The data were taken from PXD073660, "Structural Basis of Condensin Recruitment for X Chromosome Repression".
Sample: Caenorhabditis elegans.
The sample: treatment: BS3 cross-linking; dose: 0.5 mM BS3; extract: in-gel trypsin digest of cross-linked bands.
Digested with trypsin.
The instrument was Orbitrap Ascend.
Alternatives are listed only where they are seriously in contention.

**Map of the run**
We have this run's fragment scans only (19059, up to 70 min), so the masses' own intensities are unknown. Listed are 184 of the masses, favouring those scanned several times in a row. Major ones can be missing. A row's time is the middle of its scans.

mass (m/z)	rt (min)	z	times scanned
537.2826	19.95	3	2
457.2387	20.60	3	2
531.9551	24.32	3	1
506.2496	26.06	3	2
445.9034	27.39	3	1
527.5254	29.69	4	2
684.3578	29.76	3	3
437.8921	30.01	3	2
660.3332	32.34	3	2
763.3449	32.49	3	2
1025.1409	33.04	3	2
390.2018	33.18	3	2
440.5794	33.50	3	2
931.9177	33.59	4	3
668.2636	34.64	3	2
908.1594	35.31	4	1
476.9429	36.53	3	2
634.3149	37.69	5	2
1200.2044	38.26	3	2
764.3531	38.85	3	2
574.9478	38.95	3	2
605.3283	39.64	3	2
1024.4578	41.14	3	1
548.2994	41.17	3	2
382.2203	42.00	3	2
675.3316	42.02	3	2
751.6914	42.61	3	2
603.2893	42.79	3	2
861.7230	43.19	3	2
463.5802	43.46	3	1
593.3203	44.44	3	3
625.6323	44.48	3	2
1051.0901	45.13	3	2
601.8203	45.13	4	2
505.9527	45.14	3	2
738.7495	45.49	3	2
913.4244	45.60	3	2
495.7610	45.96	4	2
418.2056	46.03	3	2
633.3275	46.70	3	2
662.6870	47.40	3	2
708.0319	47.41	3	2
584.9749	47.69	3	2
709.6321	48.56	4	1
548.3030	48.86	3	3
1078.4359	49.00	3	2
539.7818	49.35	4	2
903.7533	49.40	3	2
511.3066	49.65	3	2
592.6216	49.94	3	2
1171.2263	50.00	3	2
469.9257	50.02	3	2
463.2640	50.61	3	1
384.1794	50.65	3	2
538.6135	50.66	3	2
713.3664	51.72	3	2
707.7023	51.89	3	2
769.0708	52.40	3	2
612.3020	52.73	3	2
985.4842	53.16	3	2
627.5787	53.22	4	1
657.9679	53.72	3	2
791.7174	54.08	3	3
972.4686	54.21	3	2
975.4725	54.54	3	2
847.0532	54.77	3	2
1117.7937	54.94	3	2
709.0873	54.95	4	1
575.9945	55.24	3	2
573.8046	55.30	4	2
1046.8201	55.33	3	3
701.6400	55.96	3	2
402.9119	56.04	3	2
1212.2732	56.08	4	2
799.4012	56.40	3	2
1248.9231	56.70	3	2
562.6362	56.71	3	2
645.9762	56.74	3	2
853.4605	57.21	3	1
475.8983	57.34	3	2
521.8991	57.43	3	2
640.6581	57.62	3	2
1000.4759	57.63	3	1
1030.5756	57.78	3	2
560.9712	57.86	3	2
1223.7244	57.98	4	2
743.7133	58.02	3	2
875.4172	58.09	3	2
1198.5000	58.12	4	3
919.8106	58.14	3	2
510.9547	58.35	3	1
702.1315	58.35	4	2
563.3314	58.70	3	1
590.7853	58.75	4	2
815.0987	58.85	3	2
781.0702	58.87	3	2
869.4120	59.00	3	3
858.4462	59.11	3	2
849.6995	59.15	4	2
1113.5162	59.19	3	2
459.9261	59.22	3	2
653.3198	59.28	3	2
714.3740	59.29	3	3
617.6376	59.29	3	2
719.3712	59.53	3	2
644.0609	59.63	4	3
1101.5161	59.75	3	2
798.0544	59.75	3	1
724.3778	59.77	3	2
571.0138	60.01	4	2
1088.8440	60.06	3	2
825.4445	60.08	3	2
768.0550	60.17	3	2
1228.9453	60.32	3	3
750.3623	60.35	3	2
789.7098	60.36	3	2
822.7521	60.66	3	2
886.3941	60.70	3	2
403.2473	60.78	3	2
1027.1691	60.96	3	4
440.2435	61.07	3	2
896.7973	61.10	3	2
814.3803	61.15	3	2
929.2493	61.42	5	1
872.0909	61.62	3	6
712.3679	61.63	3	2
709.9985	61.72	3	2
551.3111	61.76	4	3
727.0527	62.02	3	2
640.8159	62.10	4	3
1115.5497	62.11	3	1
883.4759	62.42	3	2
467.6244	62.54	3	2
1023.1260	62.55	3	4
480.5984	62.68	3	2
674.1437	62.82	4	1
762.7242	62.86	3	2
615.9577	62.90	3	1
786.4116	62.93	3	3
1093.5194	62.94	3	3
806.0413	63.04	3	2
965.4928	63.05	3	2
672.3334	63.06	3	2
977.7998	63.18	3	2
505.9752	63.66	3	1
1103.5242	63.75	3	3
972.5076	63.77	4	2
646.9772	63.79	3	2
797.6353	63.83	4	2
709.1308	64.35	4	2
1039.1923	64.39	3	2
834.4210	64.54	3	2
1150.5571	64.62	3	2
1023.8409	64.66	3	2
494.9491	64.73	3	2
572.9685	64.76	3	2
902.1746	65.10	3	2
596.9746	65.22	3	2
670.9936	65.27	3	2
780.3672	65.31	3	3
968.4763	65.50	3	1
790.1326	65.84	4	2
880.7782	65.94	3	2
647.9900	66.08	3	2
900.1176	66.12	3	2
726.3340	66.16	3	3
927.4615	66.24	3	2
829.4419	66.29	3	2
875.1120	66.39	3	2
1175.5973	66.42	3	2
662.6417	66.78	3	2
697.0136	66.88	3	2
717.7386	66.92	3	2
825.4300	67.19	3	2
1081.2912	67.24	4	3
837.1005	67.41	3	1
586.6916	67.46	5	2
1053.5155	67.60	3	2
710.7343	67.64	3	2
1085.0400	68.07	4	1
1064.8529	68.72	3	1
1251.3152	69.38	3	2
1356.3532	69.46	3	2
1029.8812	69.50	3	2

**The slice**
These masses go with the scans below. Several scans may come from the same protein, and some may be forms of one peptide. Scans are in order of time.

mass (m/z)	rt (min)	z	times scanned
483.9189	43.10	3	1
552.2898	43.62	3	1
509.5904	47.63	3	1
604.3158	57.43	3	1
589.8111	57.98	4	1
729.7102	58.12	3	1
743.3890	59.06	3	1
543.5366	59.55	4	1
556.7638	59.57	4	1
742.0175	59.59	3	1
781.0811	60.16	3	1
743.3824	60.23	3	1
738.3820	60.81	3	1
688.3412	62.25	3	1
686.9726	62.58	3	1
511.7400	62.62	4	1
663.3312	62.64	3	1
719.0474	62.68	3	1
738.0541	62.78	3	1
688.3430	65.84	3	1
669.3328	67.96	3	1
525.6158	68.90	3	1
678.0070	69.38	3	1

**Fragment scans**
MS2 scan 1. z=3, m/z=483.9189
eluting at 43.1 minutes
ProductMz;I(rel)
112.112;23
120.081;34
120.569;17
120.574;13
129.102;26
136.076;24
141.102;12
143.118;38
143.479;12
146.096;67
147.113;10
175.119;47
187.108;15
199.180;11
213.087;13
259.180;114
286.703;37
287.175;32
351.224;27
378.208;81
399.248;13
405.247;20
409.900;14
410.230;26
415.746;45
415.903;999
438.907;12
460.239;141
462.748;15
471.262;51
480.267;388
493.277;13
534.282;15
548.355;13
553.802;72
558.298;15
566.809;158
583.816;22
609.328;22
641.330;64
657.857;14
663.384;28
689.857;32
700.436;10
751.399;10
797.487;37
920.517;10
Proposed peptide: APDVM(+15.99)EKDFLLR
Estimated confidence: 0.90
From: Condensin complex subunit 1 (dpy-28, Q9U2M1)
Peak assignments: 460.239 [y11+++]; 641.330 [y10++]; 175.119 [y1]; 120.081 [imm. F]; 689.857 [y11++]; 663.384 [y5]; 609.328 [y10-CH4SO++]; 583.816 [y9++]; 534.282 [y8++]; 657.857 [y11-CH4SO++]; 548.355 [y4]; 141.102 [a2]; 920.517 [y7]

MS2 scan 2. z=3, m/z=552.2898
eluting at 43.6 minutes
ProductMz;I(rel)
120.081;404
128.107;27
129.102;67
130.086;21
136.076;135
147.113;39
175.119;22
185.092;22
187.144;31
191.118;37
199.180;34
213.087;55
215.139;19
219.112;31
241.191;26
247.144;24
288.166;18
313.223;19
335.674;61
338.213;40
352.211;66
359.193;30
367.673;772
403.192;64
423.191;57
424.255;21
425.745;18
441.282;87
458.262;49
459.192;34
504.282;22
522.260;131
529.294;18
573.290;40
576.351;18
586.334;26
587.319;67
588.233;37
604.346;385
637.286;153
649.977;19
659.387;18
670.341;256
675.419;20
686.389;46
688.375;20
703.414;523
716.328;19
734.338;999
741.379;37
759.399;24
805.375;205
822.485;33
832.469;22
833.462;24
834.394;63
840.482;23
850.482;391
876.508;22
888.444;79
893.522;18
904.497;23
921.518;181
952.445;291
Proposed peptide: KAIQYVFAPDVM(+15.99)EK
Estimated confidence: 0.99
From: Condensin complex subunit 1 (dpy-28, Q9U2M1)
Peak assignments: 734.338 [y6]; 367.673 [y6++]; 703.414 [b6]; 120.081 [imm. F]; 850.482 [b7]; 604.346 [b5]; 952.445 [y8]; 670.341 [y6-CH4SO]; 805.375 [y7]; 921.518 [b8]; 637.286 [y5]; 136.076 [imm. Y]; 522.260 [y4]; 441.282 [b4]; 888.444 [y8-CH4SO]; 587.319 [b5-NH3]; 129.102 [y1-H2O]; 352.211 [b6++]; 403.192 [y7++]; 335.674 [y6-CH4SO++]; 423.191 [y3]; 213.087 [int. PD]; 458.262 [y4-CH4SO]; 686.389 [b6-NH3]; 573.290 [y5-CH4SO]; 147.113 [y1]; 588.233 [int. PDVM(+15.99)E]; 191.118 [int. FA-CO]; 741.379 [y7-CH4SO]; 459.192 [int. PDVM(+15.99)]; 822.485 [a7]; 219.112 [int. FA]; 359.193 [y3-CH4SO]; 586.334 [b5-H2O]; 833.462 [b7-NH3]; 247.144 [int. VF]; 904.497 [b8-NH3]; 185.092 [int. PD-CO]; 504.282 [int. IQYV]; 832.469 [b7-H2O]; 130.086 [y1-NH3]; 424.255 [b4-NH3]; 675.419 [a6]; 313.223 [b3]; 716.328 [y6-H2O]; 893.522 [a8]; 576.351 [a5]; 425.745 [b7++]

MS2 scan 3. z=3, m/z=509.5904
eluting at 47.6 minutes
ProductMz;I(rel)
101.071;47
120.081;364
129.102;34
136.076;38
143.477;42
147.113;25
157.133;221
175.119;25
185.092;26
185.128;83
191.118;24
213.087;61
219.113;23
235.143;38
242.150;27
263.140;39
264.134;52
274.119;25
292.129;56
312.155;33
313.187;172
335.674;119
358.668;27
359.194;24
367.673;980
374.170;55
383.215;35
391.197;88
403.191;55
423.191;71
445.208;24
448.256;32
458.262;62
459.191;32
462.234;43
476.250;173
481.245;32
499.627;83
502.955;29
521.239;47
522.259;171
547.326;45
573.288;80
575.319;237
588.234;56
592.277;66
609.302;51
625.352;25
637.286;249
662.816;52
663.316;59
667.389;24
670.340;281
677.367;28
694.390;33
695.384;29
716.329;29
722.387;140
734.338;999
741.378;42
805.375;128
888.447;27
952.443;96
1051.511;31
Relative to scan 2, the neutral mass is about 128.10 Da lighter. Recurring here: scan 2's y3, y4, y5, y6, y6++, y7, y7++ and y8. Moved by the same mass: that scan's b3 to 185.128 (b2 here), b4 to 313.187 (b3 here), b5 to 476.250 (b4 here), b6 to 575.319 (b5 here), b7 to 722.387 (b6 here).
Proposed peptide: AIQYVFAPDVM(+15.99)EK
Estimated confidence: 0.99
From: Condensin complex subunit 1 (dpy-28, Q9U2M1)
Peak assignments: 734.338 [y6]; 367.673 [y6++]; 120.081 [imm. F]; 670.340 [y6-CH4SO]; 637.286 [y5]; 575.319 [b5]; 157.133 [a2]; 476.250 [b4]; 313.187 [b3]; 522.259 [y4]; 722.387 [b6]; 805.375 [y7]; 335.674 [y6-CH4SO++]; 952.443 [y8]; 391.197 [int. QYV]; 185.128 [b2]; 573.288 [y5-CH4SO]; 423.191 [y3]; 458.262 [y4-CH4SO]; 213.087 [int. PD]; 663.316 [y11-H2O++ 13C]; 588.234 [int. PDVM(+15.99)E]; 292.129 [int. QY]; 403.191 [y7++]; 264.134 [int. QY-CO]; 662.816 [y11-H2O++]; 101.071 [imm. Q]; 547.326 [a5]; 741.378 [y7-CH4SO]; 263.140 [int. YV]; 235.143 [int. YV-CO]; 136.076 [imm. Y]; 129.102 [y1-H2O]; 312.155 [int. PDV]; 694.390 [a6]; 448.256 [a4]; 481.245 [int. YVFA]; 459.191 [int. PDVM(+15.99)]; 1051.511 [y9]; 716.329 [y6-H2O]; 358.668 [y6-H2O++]; 888.447 [y8-CH4SO]; 242.150 [int. IQ]; 185.092 [int. PD-CO]; 147.113 [y1]; 359.194 [y3-CH4SO]; 191.118 [int. FA-CO]; 219.113 [int. FA]

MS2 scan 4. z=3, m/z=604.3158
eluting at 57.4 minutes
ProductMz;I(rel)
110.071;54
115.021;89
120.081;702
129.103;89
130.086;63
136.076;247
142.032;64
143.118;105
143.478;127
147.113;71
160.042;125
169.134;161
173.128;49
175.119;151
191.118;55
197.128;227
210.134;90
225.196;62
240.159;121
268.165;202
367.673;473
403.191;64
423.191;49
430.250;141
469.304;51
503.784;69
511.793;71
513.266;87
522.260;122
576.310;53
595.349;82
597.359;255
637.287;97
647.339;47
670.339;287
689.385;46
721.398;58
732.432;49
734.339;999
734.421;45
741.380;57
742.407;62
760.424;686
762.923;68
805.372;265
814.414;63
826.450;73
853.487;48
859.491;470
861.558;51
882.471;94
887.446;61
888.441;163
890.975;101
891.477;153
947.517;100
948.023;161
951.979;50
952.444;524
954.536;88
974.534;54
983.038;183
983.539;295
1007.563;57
Proposed peptide: unidentified

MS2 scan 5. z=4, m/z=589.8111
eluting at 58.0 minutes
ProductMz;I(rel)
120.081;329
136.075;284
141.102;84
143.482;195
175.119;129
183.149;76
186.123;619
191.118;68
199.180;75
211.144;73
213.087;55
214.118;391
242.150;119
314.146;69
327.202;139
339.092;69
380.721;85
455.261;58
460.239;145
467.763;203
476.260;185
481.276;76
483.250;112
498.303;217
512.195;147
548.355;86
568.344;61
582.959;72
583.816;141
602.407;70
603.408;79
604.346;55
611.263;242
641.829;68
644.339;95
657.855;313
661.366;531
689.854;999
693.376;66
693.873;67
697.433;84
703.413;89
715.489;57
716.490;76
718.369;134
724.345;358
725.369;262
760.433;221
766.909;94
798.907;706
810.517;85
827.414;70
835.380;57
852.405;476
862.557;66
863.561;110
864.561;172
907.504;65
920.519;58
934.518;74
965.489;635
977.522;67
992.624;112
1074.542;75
Compared with scan 1, this peptide measures about 906.48 Da heavier. Recurring here: that scan's y1, y4, y7, y9++, y11++ and y11+++.
Proposed peptide: K(+57.02)AIQYVFAPDVM(+15.99)EKDFLLR
Estimated confidence: 0.75
Not ruled out: (+57.02)-KAIQYVFAPDVM(+15.99)EKDFLLR 0.15
From: Condensin complex subunit 1 (dpy-28, Q9U2M1)
Peak assignments for the leading candidate: 689.854 [y11++]; 798.907 [y13++]; 661.366 [b5]; 120.081 [b2-H2O++]; 657.855 [y11-CH4SO++]; 136.075 [imm. Y]; 725.369 [y12++]; 760.433 [b6]; 498.303 [b4]; 460.239 [y11+++]; 583.816 [y9++]; 175.119 [y1]; 644.339 [b5-NH3]; 766.909 [y13-CH4SO++]; 548.355 [y4]; 380.721 [b6++]; 481.276 [b4-NH3]; 693.873 [y12-CH4SO++ 13C]; 693.376 [y12-CH4SO++]; 907.504 [b7]; 920.519 [y7]

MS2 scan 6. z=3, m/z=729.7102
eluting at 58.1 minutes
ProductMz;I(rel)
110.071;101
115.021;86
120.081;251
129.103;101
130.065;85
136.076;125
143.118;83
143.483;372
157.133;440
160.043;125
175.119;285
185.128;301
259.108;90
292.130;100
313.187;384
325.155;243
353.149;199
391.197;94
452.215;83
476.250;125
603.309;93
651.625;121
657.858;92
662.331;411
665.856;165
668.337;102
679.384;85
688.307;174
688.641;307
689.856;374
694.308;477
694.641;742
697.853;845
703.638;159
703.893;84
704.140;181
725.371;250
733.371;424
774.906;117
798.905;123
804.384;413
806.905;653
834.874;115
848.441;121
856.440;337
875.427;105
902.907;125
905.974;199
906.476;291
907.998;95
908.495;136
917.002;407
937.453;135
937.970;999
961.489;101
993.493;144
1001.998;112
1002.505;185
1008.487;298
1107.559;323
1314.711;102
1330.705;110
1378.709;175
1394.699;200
Proposed peptide: AIQYVFAPDVM(+31.99)EKDFLLR
Estimated confidence: 0.40
Not ruled out: something unlisted 0.60
From: Condensin complex subunit 1 (dpy-28, Q9U2M1), if the peptide is right
Peak assignments: 937.970 [y15++]; 697.853 [y11++]; 806.905 [y13++]; 157.133 [a2]; 733.371 [y12++]; 313.187 [b3]; 856.440 [y14++]; 185.128 [b2]; 175.119 [y1]; 120.081 [imm. F]; 1394.699 [y11]; 1002.505 [y16++ 13C]; 993.493 [y16-NH3++]; 136.076 [imm. Y]; 476.250 [b4]; 1001.998 [y16++]; 668.337 [y16+++]; 391.197 [int. QYV]

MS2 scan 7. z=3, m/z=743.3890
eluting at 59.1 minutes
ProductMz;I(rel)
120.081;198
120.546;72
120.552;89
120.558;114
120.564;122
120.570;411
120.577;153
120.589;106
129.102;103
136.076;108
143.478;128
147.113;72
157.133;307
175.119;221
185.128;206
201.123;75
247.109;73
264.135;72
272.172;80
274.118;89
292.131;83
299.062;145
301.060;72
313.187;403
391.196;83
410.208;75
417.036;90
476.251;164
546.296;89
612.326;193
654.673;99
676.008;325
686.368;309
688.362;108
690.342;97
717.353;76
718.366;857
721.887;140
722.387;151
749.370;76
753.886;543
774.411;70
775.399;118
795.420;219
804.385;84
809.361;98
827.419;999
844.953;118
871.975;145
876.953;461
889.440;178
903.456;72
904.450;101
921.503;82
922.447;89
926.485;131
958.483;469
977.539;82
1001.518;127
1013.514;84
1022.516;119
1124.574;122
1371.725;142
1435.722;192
Proposed peptide: AIQYVFAPDVM(+15.99)EK(+57.02)DFLLR
Estimated confidence: 0.40
Not ruled out: AIQYVFAPDVM(+15.99)EKD(+57.02)FLLR 0.15; AIQYVFAPDVM(+15.99)E(+57.02)KDFLLR 0.15; something unlisted 0.30
From: Condensin complex subunit 1 (dpy-28, Q9U2M1), if the peptide is right
Peak assignments for the leading candidate: 827.419 [y13++]; 718.366 [y11++]; 753.886 [y12++]; 958.483 [y15++]; 876.953 [y14++]; 313.187 [b3]; 686.368 [y11-CH4SO++]; 157.133 [a2]; 175.119 [y1]; 795.420 [y13-CH4SO++]; 185.128 [b2]; 120.081 [imm. F]; 612.326 [y9++]; 1435.722 [y11]; 476.251 [b4]; 722.387 [b6]; 1371.725 [y11-CH4SO]; 721.887 [y12-CH4SO++]; 926.485 [y15-CH4SO++]; 1124.574 [y8]; 1022.516 [y16++]; 844.953 [y14-CH4SO++]; 136.076 [imm. Y]; 1013.514 [y16-H2O++]; 391.196 [int. QYV]; 292.131 [int. QY]; 977.539 [y7]; 410.208 [int. YVF]; 247.109 [int. VM(+15.99)]; 264.135 [int. QY-CO]

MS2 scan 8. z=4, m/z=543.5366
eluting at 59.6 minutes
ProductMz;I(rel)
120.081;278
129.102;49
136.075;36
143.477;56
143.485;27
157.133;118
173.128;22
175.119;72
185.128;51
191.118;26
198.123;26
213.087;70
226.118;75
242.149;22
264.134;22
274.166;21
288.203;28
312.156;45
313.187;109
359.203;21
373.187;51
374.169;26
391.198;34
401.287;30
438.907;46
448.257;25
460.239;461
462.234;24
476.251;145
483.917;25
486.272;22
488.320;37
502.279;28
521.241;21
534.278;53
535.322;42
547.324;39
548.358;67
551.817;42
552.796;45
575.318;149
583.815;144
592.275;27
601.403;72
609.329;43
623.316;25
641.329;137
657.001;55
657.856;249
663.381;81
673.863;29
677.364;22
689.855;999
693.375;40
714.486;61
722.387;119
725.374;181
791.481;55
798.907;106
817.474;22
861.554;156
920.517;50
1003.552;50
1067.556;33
Against scan 3, this peptide measures about 644.37 Da heavier. Recurring here: that scan's b2, b3, b4, b5 and b6. Moved by the same mass, divided by the ion's charge: that scan's y1 to 791.481 (y6 here), y3 to 1067.556 (y8 here), y6++ to 689.855 (y11++ here), y7++ to 725.374 (y12++ here).
Proposed peptide: AIQYVFAPDVM(+15.99)EKDFLLR
Estimated confidence: 0.99
From: Condensin complex subunit 1 (dpy-28, Q9U2M1)
Peak assignments: 689.855 [y11++]; 460.239 [y11+++]; 120.081 [imm. F]; 657.856 [y11-CH4SO++]; 725.374 [y12++]; 575.318 [b5]; 476.251 [b4]; 583.815 [y9++]; 641.329 [y10++]; 722.387 [b6]; 157.133 [a2]; 313.187 [b3]; 798.907 [y13++]; 663.381 [y5]; 175.119 [y1]; 213.087 [int. PD]; 548.358 [y4]; 791.481 [y6]; 534.278 [y8++]; 185.128 [b2]; 920.517 [y7]; 1003.552 [y8-CH4SO]; 312.156 [int. PDV]; 609.329 [y10-CH4SO++]; 551.817 [y9-CH4SO++]; 693.375 [y12-CH4SO++]; 547.324 [a5]; 136.075 [imm. Y]; 391.198 [int. QYV]; 1067.556 [y8]; 401.287 [y3]; 502.279 [y8-CH4SO++]; 288.203 [y2]; 483.917 [y12+++]; 448.257 [a4]; 242.149 [int. IQ]

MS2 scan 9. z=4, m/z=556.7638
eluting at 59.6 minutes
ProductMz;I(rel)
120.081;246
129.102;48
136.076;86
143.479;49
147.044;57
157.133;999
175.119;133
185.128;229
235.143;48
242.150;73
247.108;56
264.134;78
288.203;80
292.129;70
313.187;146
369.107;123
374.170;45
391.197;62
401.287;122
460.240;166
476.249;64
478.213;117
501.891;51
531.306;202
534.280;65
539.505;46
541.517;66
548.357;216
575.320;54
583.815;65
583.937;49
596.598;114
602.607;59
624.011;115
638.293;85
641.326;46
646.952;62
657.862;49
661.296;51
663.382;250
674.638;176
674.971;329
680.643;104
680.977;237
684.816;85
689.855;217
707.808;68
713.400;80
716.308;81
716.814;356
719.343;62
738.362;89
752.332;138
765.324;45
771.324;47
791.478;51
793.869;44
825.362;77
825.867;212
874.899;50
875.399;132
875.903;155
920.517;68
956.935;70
Proposed peptide: unassigned

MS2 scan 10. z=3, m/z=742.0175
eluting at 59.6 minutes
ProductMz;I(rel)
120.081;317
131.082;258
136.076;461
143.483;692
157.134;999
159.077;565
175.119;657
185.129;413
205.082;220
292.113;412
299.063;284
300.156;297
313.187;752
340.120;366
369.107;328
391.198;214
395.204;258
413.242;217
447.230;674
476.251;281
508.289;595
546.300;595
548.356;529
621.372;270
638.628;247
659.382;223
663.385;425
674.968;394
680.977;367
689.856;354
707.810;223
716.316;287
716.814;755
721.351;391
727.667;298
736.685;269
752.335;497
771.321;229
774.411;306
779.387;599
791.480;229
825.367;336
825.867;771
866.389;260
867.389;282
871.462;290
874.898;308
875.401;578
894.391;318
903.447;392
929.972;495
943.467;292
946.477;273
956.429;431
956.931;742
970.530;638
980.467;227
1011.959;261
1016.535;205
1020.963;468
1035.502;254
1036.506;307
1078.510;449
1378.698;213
Against scan 8, the neutral mass is about 52.91 Da heavier. The peaks in common include that scan's b2, b3, b4, y1, y4, y5 and y6. Shifted by that mass, divided by the ion's charge: that scan's y11++ to 716.316, y13++ to 825.367.
Proposed peptide: AIQYVFAPDVM(+15.99)EKDFLLR with an iron(III) ion in place of three protons (+52.911 Da) (unlocalised)
Estimated confidence: 0.90
From: Condensin complex subunit 1 (dpy-28, Q9U2M1)
Peak assignments: 157.134 [a2]; 313.187 [b3]; 956.931 [y15++ 13C]; 175.119 [y1]; 875.401 [y14++ 13C]; 548.356 [y4]; 136.076 [imm. Y]; 956.429 [y15++]; 663.385 [y5]; 185.129 [b2]; 825.367 [y13++]; 120.081 [imm. F]; 874.898 [y14++]; 716.316 [y11++]; 476.251 [b4]; 866.389 [y14-NH3++]; 791.480 [y6]; 391.198 [int. QYV]

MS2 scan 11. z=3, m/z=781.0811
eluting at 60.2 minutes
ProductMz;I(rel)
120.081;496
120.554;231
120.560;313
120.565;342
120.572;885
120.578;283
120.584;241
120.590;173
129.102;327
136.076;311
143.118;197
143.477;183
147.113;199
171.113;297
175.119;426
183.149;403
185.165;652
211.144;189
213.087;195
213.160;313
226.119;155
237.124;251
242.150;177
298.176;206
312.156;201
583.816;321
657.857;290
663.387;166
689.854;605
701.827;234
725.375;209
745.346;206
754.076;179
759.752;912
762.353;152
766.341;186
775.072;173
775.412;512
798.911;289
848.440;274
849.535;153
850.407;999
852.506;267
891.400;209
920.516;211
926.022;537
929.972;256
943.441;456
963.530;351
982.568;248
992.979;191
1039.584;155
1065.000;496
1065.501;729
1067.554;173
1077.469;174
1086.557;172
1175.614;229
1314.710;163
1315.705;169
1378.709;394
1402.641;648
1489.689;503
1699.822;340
Against scan 8, the neutral mass is about 170.10 Da heavier. Shared peaks include scan 8's y1, y5, y7, y8, y9++, y11++, y12++ and y13++.
Proposed peptide: (+42.01)-KAIQYVFAPDVM(+15.99)EKDFLLR
Estimated confidence: 0.60
Not ruled out: K(+42.01)AIQYVFAPDVM(+15.99)EKDFLLR 0.05; something unlisted 0.35
From: Condensin complex subunit 1 (dpy-28, Q9U2M1), if the peptide is right
Peak assignments for the leading candidate: 759.752 [parent-CH4SO+++]; 689.854 [y11++]; 775.412 [parent-NH3+++]; 120.081 [imm. F]; 175.119 [y1]; 1378.709 [y11]; 963.530 [b8]; 583.816 [y9++]; 136.076 [imm. Y]; 171.113 [b1]; 657.857 [y11-CH4SO++]; 798.911 [y13++]; 848.440 [y14++]; 929.972 [y15++]; 1175.614 [b10]; 920.516 [y7]; 725.375 [y12++]; 312.156 [int. PDV]; 143.118 [a1]; 242.150 [b2]; 1067.554 [y8]; 775.072 [parent-H2O+++]; 1315.705 [y11-CH4SO 13C]; 663.387 [y5]; 1314.710 [y11-CH4SO]

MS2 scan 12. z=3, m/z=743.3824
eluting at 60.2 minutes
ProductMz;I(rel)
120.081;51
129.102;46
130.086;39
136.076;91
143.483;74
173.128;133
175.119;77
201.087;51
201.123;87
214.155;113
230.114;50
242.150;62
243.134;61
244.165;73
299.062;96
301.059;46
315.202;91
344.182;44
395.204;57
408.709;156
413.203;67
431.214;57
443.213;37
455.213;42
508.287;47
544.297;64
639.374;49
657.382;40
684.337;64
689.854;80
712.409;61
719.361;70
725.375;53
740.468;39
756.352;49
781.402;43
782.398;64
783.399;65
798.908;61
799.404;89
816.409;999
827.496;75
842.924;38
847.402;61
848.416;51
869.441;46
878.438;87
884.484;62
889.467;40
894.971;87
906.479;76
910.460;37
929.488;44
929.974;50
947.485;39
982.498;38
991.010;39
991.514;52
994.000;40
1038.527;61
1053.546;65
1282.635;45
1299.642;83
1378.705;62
Proposed peptide: (+57.02)-AIQYVFAPDVM(+15.99)EKDFLLR
Estimated confidence: 0.35
Not ruled out: something unlisted 0.65
From: Condensin complex subunit 1 (dpy-28, Q9U2M1), if the peptide is right
Peak assignments: 214.155 [a2]; 136.076 [imm. Y]; 799.404 [y13++ 13C]; 689.854 [y11++]; 175.119 [y1]; 242.150 [b2]; 1378.705 [y11]; 798.908 [y13++]; 725.375 [y12++]; 120.081 [imm. F]; 929.974 [y15++]; 929.488 [b8-H2O]; 994.000 [y16++]

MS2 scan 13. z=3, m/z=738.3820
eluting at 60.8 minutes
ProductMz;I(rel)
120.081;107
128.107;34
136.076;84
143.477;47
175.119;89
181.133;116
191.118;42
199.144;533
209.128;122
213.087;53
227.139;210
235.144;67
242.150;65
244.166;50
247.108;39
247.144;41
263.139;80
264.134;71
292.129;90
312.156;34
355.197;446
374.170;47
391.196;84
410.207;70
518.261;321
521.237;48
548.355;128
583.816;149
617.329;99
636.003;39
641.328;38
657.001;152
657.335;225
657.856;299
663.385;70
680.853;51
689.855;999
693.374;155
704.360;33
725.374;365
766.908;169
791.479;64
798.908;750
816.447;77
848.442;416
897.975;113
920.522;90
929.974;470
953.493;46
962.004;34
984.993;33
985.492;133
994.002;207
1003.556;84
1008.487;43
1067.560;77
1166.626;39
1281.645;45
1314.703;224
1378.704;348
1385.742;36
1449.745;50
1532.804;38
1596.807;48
Compared with scan 8, the neutral mass is about 42.01 Da heavier. Recurring here: that scan's y6, y7, y8, y9++, y10++, y11++, y12++ and y13++. Shifted by that mass: that scan's b2 to 227.139, b3 to 355.197, b4 to 518.261, b5 to 617.329.
Proposed peptide: (+42.01)-AIQYVFAPDVM(+15.99)EKDFLLR
Estimated confidence: 0.80
Not ruled out: something unlisted 0.20
From: Condensin complex subunit 1 (dpy-28, Q9U2M1), if the peptide is right
Peak assignments: 689.855 [y11++]; 798.908 [y13++]; 199.144 [a2]; 929.974 [y15++]; 355.197 [b3]; 848.442 [y14++]; 725.374 [y12++]; 1378.704 [y11]; 518.261 [b4]; 657.856 [y11-CH4SO++]; 1314.703 [y11-CH4SO]; 227.139 [b2]; 994.002 [y16++]; 766.908 [y13-CH4SO++]; 693.374 [y12-CH4SO++]; 583.816 [y9++]; 985.492 [y16-NH3++]; 548.355 [y4]; 209.128 [b2-H2O]; 897.975 [y15-CH4SO++]; 120.081 [imm. F]; 617.329 [b5]; 920.522 [y7]; 292.129 [int. QY]; 175.119 [y1]; 1003.556 [y8-CH4SO]; 136.076 [imm. Y]; 391.196 [int. QYV]; 263.139 [int. YV]; 1067.560 [y8]; 816.447 [y14-CH4SO++]; 264.134 [int. QY-CO]; 663.385 [y5]; 410.207 [int. YVF]; 235.144 [int. YV-CO]; 242.150 [int. IQ]; 791.479 [y6]; 213.087 [int. PD]; 680.853 [y11-H2O++]; 1449.745 [y12]; 1596.807 [y13]; 1281.645 [y10]; 247.144 [int. VF]; 1166.626 [y9]; 1532.804 [y13-CH4SO]; 641.328 [y10++]; 1385.742 [y12-CH4SO]; 962.004 [y16-CH4SO++]; 312.156 [int. PDV]; 984.993 [y16-H2O++]

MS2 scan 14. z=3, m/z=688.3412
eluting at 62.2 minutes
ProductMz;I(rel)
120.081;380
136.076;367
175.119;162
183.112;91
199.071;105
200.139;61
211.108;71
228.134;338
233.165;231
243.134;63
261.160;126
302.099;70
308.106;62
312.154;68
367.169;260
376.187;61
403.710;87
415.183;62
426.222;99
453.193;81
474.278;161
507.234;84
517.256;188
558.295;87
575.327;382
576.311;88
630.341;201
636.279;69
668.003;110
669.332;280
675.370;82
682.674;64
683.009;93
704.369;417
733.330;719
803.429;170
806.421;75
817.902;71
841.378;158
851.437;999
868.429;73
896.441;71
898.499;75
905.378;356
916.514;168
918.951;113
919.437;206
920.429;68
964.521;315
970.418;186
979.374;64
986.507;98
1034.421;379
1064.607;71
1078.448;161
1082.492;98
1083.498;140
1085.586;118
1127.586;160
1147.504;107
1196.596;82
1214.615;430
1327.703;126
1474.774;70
Proposed peptide: FLDTVVQLLED(+57.02)PENM(+15.99)AR
Estimated confidence: 0.90
From: Condensin complex subunit 1 (dpy-28, Q9U2M1)
Peak assignments: 733.330 [y6]; 120.081 [imm. F]; 1034.421 [y8]; 905.378 [y7]; 669.332 [y6-CH4SO]; 367.169 [y6++]; 233.165 [a2]; 970.418 [y8-CH4SO]; 803.429 [b7]; 916.514 [b8]; 175.119 [y1]; 841.378 [y7-CH4SO]; 261.160 [b2]; 1147.504 [y9]; 558.295 [b5-H2O]; 507.234 [y4]; 1196.596 [y10-CH4SO]; 675.370 [b6]; 453.193 [y7++]; 898.499 [b8-H2O]; 636.279 [y5]; 415.183 [int. LED(+57.02)]; 376.187 [b3]

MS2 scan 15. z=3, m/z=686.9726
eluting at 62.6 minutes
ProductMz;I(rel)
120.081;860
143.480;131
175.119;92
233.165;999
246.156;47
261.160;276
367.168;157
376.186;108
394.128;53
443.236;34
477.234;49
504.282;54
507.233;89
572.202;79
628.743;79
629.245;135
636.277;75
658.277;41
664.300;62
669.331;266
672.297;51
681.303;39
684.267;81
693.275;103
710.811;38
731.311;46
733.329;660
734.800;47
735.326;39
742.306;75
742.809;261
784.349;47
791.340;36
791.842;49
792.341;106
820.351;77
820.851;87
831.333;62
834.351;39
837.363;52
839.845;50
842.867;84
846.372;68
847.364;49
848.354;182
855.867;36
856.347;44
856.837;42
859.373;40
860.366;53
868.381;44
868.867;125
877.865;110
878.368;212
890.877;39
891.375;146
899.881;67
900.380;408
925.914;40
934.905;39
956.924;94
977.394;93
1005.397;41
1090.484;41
Relative to scan 14, the neutral mass is about 4.11 Da lighter. The peaks in common include scan 14's b2, b3, y1, y4, y5, y6 and y6++.
Proposed peptide: FLDTVVQLLEDPENM(+15.99)AR, carrying an iron(III) ion in place of three protons (+52.911 Da) at an undetermined site
Estimated confidence: 0.90
From: Condensin complex subunit 1 (dpy-28, Q9U2M1)
Peak assignments: 233.165 [a2]; 120.081 [imm. F]; 733.329 [y6]; 261.160 [b2]; 669.331 [y6-CH4SO]; 848.354 [y7]; 367.168 [y6++]; 376.186 [b3]; 175.119 [y1]; 507.233 [y4]; 628.743 [y10++]; 572.202 [y9++]; 742.306 [y12++]; 636.277 [y5]; 899.881 [y15++]; 831.333 [y7-NH3]; 477.234 [b4]; 791.842 [y13++]; 246.156 [y2]; 890.877 [y15-H2O++]; 443.236 [y4-CH4SO]

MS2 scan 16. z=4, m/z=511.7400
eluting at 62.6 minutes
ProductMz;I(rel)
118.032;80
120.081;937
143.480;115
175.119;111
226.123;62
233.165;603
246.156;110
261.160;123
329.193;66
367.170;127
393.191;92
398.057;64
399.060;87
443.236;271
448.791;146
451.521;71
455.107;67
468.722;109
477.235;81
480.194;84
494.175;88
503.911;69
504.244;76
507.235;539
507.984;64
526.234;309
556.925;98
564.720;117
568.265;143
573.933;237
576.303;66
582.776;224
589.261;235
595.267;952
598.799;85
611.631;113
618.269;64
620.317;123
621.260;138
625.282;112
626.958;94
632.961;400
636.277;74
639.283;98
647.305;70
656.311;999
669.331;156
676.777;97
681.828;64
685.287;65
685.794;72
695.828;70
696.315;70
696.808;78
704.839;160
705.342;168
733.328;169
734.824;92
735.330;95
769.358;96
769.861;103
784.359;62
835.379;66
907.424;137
Compared with scan 14, the neutral mass is about 19.07 Da lighter. The peaks in common include scan 14's b2, y1, y4, y5, y6 and y6++.
Proposed peptide: FLDTVVQLLEDPENM(+15.99)AR + a calcium ion in place of two protons (+37.947 Da) (site open)
Estimated confidence: 0.90
From: Condensin complex subunit 1 (dpy-28, Q9U2M1)
Peak assignments: 120.081 [imm. F]; 233.165 [a2]; 507.235 [y4]; 443.236 [y4-CH4SO]; 589.261 [y10-CH4SO++]; 733.328 [y6]; 669.331 [y6-CH4SO]; 621.260 [y10++]; 367.170 [y6++]; 261.160 [b2]; 564.720 [y9++]; 175.119 [y1]; 246.156 [y2]; 676.777 [y11-NH3++]; 735.330 [y12++ 13C]; 393.191 [y3]; 734.824 [y12++]; 477.235 [b4]; 636.277 [y5]; 685.794 [y11++ 13C]; 329.193 [y3-CH4SO]; 576.303 [b5]; 685.287 [y11++]; 618.269 [y5-H2O]; 784.359 [y13++]

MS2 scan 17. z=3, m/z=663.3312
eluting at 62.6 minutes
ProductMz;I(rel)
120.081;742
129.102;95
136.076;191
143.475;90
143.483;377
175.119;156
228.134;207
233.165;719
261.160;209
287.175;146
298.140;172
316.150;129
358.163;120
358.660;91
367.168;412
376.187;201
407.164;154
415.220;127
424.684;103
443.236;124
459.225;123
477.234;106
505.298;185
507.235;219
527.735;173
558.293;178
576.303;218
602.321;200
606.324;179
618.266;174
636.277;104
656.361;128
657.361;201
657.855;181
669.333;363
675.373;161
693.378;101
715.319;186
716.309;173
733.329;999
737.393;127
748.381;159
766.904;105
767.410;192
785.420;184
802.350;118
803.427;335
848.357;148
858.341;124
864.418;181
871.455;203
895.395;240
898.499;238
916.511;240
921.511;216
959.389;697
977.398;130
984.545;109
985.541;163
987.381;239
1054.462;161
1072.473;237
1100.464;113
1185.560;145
Relative to scan 14, this peptide measures about 75.03 Da lighter. The peaks in common include that scan's b6, b7, b8, y1, y4, y5, y6 and y6++. Shifted by that mass: scan 14's y8 to 959.389, y9 to 1072.473.
Proposed peptide: FLDTVVQLLE(-18.01)DPENM(+15.99)AR
Estimated confidence: 0.85
Not ruled out: something unlisted 0.15
From: Condensin complex subunit 1 (dpy-28, Q9U2M1)
Peak assignments: 733.329 [y6]; 120.081 [imm. F]; 233.165 [a2]; 959.389 [y8]; 367.168 [y6++]; 669.333 [y6-CH4SO]; 803.427 [b7]; 895.395 [y8-CH4SO]; 916.511 [b8]; 898.499 [b8-H2O]; 1072.473 [y9]; 507.235 [y4]; 576.303 [b5]; 261.160 [b2]; 228.134 [int. VQ]; 376.187 [b3]; 657.361 [b6-H2O]; 715.319 [y6-H2O]; 785.420 [b7-H2O]; 864.418 [y15++]; 558.293 [b5-H2O]; 618.266 [y5-H2O]; 716.309 [y6-NH3]; 527.735 [y9-H2O++]; 298.140 [int. DTV-H2O]; 1054.462 [y9-H2O]; 675.373 [b6]; 175.119 [y1]; 848.357 [y7]; 1185.560 [y10]; 316.150 [int. DTV]; 415.220 [int. DTVV]; 443.236 [y4-CH4SO]; 459.225 [b4-H2O]; 358.163 [y6-H2O++]; 477.234 [b4]; 636.277 [y5]; 424.684 [y7++]; 358.660 [y6-NH3++]

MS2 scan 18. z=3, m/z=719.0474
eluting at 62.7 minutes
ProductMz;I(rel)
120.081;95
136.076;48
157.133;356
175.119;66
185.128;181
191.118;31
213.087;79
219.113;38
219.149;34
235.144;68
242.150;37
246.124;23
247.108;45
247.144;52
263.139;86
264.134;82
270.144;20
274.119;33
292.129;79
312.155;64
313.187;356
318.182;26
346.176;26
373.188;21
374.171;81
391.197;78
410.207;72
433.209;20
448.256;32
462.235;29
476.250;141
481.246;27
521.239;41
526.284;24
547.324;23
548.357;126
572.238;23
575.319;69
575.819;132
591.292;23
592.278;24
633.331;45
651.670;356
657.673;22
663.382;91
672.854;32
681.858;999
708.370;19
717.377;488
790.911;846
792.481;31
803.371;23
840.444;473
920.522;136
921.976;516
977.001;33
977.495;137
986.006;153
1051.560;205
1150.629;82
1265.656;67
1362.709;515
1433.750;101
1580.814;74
Compared with scan 8, this peptide measures about 16.00 Da lighter. The peaks in common include scan 8's b2, b3, b4, b5, y1, y4, y5 and y7. Moved by the same mass, divided by the ion's charge: that scan's y8 to 1051.560, y8++ to 526.284, y9++ to 575.819, y10++ to 633.331, y11++ to 681.858.
Proposed peptide: AIQYVFAPDVMEKDFLLR
Estimated confidence: 0.99
From: Condensin complex subunit 1 (dpy-28, Q9U2M1)
Peak assignments: 681.858 [y11++]; 790.911 [y13++]; 921.976 [y15++]; 1362.709 [y11]; 717.377 [y12++]; 840.444 [y14++]; 313.187 [b3]; 157.133 [a2]; 1051.560 [y8]; 185.128 [b2]; 986.006 [y16++]; 476.250 [b4]; 977.495 [y16-NH3++]; 920.522 [y7]; 575.819 [y9++]; 548.357 [y4]; 1433.750 [y12]; 120.081 [imm. F]; 663.382 [y5]; 263.139 [int. YV]; 1150.629 [y9]; 264.134 [int. QY-CO]; 292.129 [int. QY]; 213.087 [int. PD]; 391.197 [int. QYV]; 1580.814 [y13]; 410.207 [int. YVF]; 575.319 [b5]; 235.144 [int. YV-CO]; 1265.656 [y10]; 175.119 [y1]; 312.155 [int. PDV]; 247.144 [int. VF]; 136.076 [imm. Y]; 633.331 [y10++]; 219.113 [int. FA]; 242.150 [int. IQ]; 219.149 [int. VF-CO]; 977.001 [y16-H2O++]; 448.256 [a4]; 672.854 [y11-H2O++]; 191.118 [int. FA-CO]; 481.246 [int. YVFA]; 318.182 [int. VFA]; 526.284 [y8++]; 572.238 [int. PDVME]; 547.324 [a5]; 657.673 [y16+++]; 708.370 [y12-H2O++]

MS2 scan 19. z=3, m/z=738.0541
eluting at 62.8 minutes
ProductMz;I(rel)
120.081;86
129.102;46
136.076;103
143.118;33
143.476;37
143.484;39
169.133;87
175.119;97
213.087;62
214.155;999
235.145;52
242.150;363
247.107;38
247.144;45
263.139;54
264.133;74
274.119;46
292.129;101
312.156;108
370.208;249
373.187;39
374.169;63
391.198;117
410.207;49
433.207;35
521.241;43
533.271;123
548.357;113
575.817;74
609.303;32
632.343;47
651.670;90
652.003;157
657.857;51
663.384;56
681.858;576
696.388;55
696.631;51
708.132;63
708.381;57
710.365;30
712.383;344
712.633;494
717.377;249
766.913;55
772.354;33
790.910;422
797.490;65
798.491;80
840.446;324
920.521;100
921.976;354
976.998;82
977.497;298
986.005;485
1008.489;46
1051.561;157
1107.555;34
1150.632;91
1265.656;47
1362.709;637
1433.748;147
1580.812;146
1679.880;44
Compared with scan 18, this peptide measures about 57.02 Da heavier. The peaks in common include that scan's y11++, y12, y12++, y13, y13++, y14++, y15++ and y16++. Moved by the same mass: that scan's b2 to 242.150, b3 to 370.208, b4 to 533.271, b5 to 632.343.
Proposed peptide: (+57.02)-AIQYVFAPDVMEKDFLLR
Estimated confidence: 0.60
Not ruled out: something unlisted 0.40
From: Condensin complex subunit 1 (dpy-28, Q9U2M1), if the peptide is right
Peak assignments: 214.155 [a2]; 1362.709 [y11]; 681.858 [y11++]; 986.005 [y16++]; 790.910 [y13++]; 242.150 [b2]; 921.976 [y15++]; 840.446 [y14++]; 977.497 [y16-NH3++]; 717.377 [y12++]; 370.208 [b3]; 1051.561 [y8]; 1433.748 [y12]; 1580.812 [y13]; 533.271 [b4]; 391.198 [int. QYV]; 548.357 [y4]; 312.156 [int. PDV]; 136.076 [imm. Y]; 292.129 [int. QY]; 920.521 [y7]; 175.119 [y1]; 1150.632 [y9]; 120.081 [imm. F]; 976.998 [y16-H2O++]; 264.133 [int. QY-CO]; 575.817 [y9++]; 213.087 [int. PD]; 663.384 [y5]; 263.139 [int. YV]; 235.145 [int. YV-CO]; 410.207 [int. YVF]; 632.343 [b5]; 1265.656 [y10]; 247.144 [int. VF]; 1679.880 [y14]

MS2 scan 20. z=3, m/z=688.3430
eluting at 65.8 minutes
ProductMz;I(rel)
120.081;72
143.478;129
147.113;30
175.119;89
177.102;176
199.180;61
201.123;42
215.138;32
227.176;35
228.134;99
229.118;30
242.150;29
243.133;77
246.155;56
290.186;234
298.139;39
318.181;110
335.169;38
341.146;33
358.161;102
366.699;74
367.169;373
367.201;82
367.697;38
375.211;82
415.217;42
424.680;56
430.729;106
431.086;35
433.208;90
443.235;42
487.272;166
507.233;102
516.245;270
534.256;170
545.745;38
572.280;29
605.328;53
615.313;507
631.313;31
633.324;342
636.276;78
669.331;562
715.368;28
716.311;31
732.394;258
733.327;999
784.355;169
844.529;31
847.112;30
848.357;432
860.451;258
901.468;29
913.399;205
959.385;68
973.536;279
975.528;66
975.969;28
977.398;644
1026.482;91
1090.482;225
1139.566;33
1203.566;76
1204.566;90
Same precursor as scan 14, but 4 min later. A modification may sit on another residue here, which would move the fragments between the two sites. Recurring here: that scan's y1, y4, y5, y6 and y6++.
Proposed peptide: (+57.02)-FLDTVVQLLEDPENM(+15.99)AR
Estimated confidence: 0.70
Not ruled out: something unlisted 0.30
From: Condensin complex subunit 1 (dpy-28, Q9U2M1), if the peptide is right
Peak assignments: 733.327 [y6]; 977.398 [y8]; 669.331 [y6-CH4SO]; 615.313 [b5-H2O]; 848.357 [y7]; 367.169 [y6++]; 633.324 [b5]; 973.536 [b8]; 516.245 [b4-H2O]; 732.394 [b6]; 860.451 [b7]; 290.186 [a2]; 1090.482 [y9]; 913.399 [y8-CH4SO]; 177.102 [a1]; 534.256 [b4]; 784.355 [y7-CH4SO]; 318.181 [b2]; 507.233 [y4]; 358.161 [y6-H2O++]; 228.134 [int. VQ]; 1026.482 [y9-CH4SO]; 1204.566 [y10 13C]; 433.208 [b3]; 175.119 [y1]; 636.276 [y5]; 243.133 [int. LE]; 1203.566 [y10]; 120.081 [imm. F]; 959.385 [y8-H2O]; 199.180 [int. LL-CO]; 424.680 [y7++]; 246.155 [y2]; 605.328 [a5]; 415.217 [int. DTVV]; 201.123 [int. TV]; 443.235 [y4-CH4SO]; 335.169 [y6-CH4SO++]; 545.745 [y9++]; 227.176 [int. LL]; 1139.566 [y10-CH4SO]; 341.146 [int. PEN]; 215.138 [int. LE-CO]; 229.118 [int. LD]; 242.150 [int. QL]; 572.280 [y5-CH4SO]

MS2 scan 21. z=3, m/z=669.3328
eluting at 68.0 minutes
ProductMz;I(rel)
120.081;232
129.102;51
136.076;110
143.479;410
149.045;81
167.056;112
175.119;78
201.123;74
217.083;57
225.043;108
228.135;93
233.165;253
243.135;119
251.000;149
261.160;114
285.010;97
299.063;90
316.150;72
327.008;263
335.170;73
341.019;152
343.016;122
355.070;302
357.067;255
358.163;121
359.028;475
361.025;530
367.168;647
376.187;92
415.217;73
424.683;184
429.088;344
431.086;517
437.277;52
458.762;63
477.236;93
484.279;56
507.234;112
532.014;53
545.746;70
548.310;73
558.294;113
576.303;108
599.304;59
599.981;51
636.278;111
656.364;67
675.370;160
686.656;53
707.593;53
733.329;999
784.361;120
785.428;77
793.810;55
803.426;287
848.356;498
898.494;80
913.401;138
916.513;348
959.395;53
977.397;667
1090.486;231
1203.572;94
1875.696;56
Relative to scan 14, the neutral mass is about 57.03 Da lighter. Recurring here: that scan's b6, b7, b8, y1, y4, y5, y6 and y6++. Shifted by that mass, divided by the ion's charge: scan 14's y7 to 848.356, y7++ to 424.683, y8 to 977.397, y9 to 1090.486.
Proposed peptide: FLDTVVQLLEDPENM(+15.99)AR
Estimated confidence: 0.99
From: Condensin complex subunit 1 (dpy-28, Q9U2M1)
Peak assignments: 733.329 [y6]; 977.397 [y8]; 367.168 [y6++]; 848.356 [y7]; 916.513 [b8]; 803.426 [b7]; 233.165 [a2]; 120.081 [imm. F]; 1090.486 [y9]; 424.683 [y7++]; 675.370 [b6]; 913.401 [y8-CH4SO]; 358.163 [y6-H2O++]; 784.361 [y7-CH4SO]; 243.135 [int. LE]; 261.160 [b2]; 558.294 [b5-H2O]; 507.234 [y4]; 636.278 [y5]; 576.303 [b5]; 1203.572 [y10]; 477.236 [b4]; 228.135 [int. VQ]; 376.187 [b3]; 898.494 [b8-H2O]; 175.119 [y1]; 785.428 [b7-H2O]; 201.123 [int. TV]; 415.217 [int. DTVV]; 548.310 [a5]; 335.170 [y6-CH4SO++]; 316.150 [int. DTV]; 545.746 [y9++]; 217.083 [int. DT]; 484.279 [int. QLLE]; 959.395 [y8-H2O]

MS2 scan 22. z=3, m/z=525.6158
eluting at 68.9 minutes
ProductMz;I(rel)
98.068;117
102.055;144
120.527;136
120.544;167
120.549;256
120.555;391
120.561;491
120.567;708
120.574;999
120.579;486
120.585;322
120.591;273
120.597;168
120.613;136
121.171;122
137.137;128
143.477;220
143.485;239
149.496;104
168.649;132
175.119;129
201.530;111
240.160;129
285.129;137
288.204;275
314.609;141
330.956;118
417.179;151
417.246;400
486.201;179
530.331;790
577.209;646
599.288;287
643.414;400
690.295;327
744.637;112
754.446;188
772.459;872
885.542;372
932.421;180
Proposed peptide: (+42.01)-M(+15.99)INC(+57.02)LLELLELR
Estimated confidence: 0.85
Not ruled out: something unlisted 0.15
From: Condensin complex subunit 1 (dpy-28, Q9U2M1)
Peak assignments: 772.459 [y6]; 530.331 [y4]; 577.209 [b4]; 417.246 [y3]; 643.414 [y5]; 885.542 [y7]; 690.295 [b5]; 288.204 [y2]; 754.446 [y6-H2O]; 932.421 [b7]; 417.179 [b3]; 102.055 [imm. E]; 285.129 [b2-H2O]; 175.119 [y1]

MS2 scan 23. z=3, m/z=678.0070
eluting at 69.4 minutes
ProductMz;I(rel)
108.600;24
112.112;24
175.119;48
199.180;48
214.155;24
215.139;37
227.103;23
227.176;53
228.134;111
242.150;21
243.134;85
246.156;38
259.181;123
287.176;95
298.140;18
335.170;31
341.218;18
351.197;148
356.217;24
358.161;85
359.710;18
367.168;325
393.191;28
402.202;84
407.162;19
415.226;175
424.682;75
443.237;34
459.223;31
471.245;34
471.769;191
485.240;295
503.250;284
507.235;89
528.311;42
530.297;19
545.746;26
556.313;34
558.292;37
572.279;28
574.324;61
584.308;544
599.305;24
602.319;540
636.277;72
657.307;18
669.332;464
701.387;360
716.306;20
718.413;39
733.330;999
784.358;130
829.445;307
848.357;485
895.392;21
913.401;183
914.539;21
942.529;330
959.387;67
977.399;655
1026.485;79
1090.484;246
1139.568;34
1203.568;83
Relative to scan 21, the neutral mass is about 26.02 Da heavier. The peaks in common include that scan's y6, y6++, y7, y7++, y8, y9, y9++ and y10. Moved by the same mass: scan 21's b2 to 287.176, b3 to 402.202, b4 to 503.250, b5 to 602.319, b6 to 701.387.
Proposed peptide: (+26.02)-FLDTVVQLLEDPENM(+15.99)AR
Estimated confidence: 0.85
Not ruled out: something unlisted 0.15
From: Condensin complex subunit 1 (dpy-28, Q9U2M1)
Peak assignments: 733.330 [y6]; 977.399 [y8]; 584.308 [b5-H2O]; 602.319 [b5]; 848.357 [y7]; 669.332 [y6-CH4SO]; 701.387 [b6]; 942.529 [b8]; 367.168 [y6++]; 829.445 [b7]; 485.240 [b4-H2O]; 503.250 [b4]; 1090.484 [y9]; 913.401 [y8-CH4SO]; 784.358 [y7-CH4SO]; 259.181 [a2]; 228.134 [int. VQ]; 287.176 [b2]; 507.235 [y4]; 243.134 [int. LE]; 358.161 [y6-H2O++]; 402.202 [b3]; 1203.568 [y10]; 1026.485 [y9-CH4SO]; 424.682 [y7++]; 636.277 [y5]; 959.387 [y8-H2O]; 574.324 [a5]; 227.176 [int. LL]; 199.180 [int. LL-CO]; 175.119 [y1]; 246.156 [y2]; 215.139 [int. LE-CO]; 443.237 [y4-CH4SO]; 471.245 [int. LLED]; 1139.568 [y10-CH4SO]; 335.170 [y6-CH4SO++]; 572.279 [y5-CH4SO]; 393.191 [y3]; 545.746 [y9++]; 214.155 [int. QL-CO]; 356.217 [int. LLE]; 227.103 [int. PE]; 242.150 [int. QL]; 914.539 [a8]; 716.306 [y6-NH3]; 341.218 [int. VQL]; 657.307 [y11-H2O++]

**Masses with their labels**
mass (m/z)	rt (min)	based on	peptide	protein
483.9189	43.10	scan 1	APDVM(+15.99)EKDFLLR	dpy-28
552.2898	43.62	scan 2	KAIQYVFAPDVM(+15.99)EK	dpy-28
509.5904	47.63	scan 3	AIQYVFAPDVM(+15.99)EK	dpy-28
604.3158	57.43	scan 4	not assigned	-
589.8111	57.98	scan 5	K(+57.02)AIQYVFAPDVM(+15.99)EKDFLLR (site uncertain)	dpy-28
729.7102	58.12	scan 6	AIQYVFAPDVM(+31.99)EKDFLLR (only a guess)	dpy-28, if the peptide is right
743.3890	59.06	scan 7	AIQYVFAPDVM(+15.99)EK(+57.02)DFLLR (only a guess)	dpy-28, if the peptide is right
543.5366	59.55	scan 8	AIQYVFAPDVM(+15.99)EKDFLLR	dpy-28
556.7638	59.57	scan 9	not assigned	-
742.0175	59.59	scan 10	AIQYVFAPDVM(+15.99)EKDFLLR, carrying an iron(III) ion in place of three protons (+52.911 Da) at an undetermined site	dpy-28
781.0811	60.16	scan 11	(+42.01)-KAIQYVFAPDVM(+15.99)EKDFLLR (uncertain)	dpy-28, if the peptide is right
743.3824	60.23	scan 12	(+57.02)-AIQYVFAPDVM(+15.99)EKDFLLR (only a guess)	dpy-28, if the peptide is right
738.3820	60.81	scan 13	(+42.01)-AIQYVFAPDVM(+15.99)EKDFLLR (uncertain)	dpy-28, if the peptide is right
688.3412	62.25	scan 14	FLDTVVQLLED(+57.02)PENM(+15.99)AR	dpy-28
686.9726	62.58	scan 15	FLDTVVQLLEDPENM(+15.99)AR + an iron(III) ion in place of three protons (+52.911 Da) (site open)	dpy-28
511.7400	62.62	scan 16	FLDTVVQLLEDPENM(+15.99)AR with a calcium ion in place of two protons (+37.947 Da) (unlocalised)	dpy-28
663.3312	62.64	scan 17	FLDTVVQLLE(-18.01)DPENM(+15.99)AR	dpy-28
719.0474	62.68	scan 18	AIQYVFAPDVMEKDFLLR	dpy-28
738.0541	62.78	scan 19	(+57.02)-AIQYVFAPDVMEKDFLLR (uncertain)	dpy-28, if the peptide is right
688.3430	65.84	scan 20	(+57.02)-FLDTVVQLLEDPENM(+15.99)AR (uncertain)	dpy-28, if the peptide is right
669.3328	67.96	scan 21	FLDTVVQLLEDPENM(+15.99)AR	dpy-28
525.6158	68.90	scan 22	(+42.01)-M(+15.99)INC(+57.02)LLELLELR	dpy-28
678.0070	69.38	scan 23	(+26.02)-FLDTVVQLLEDPENM(+15.99)AR	dpy-28

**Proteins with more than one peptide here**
- Scans 1, 2, 3, 5, 8, 10, 14, 15, 16, 17, 18, 21, 22 and 23: 7 peptides of Condensin complex subunit 1 (dpy-28, Q9U2M1). These scans cover residues 208-219 and 229-264 of its 1499 residues. Scans 6, 7, 11, 12, 13, 19 and 20 may belong here too.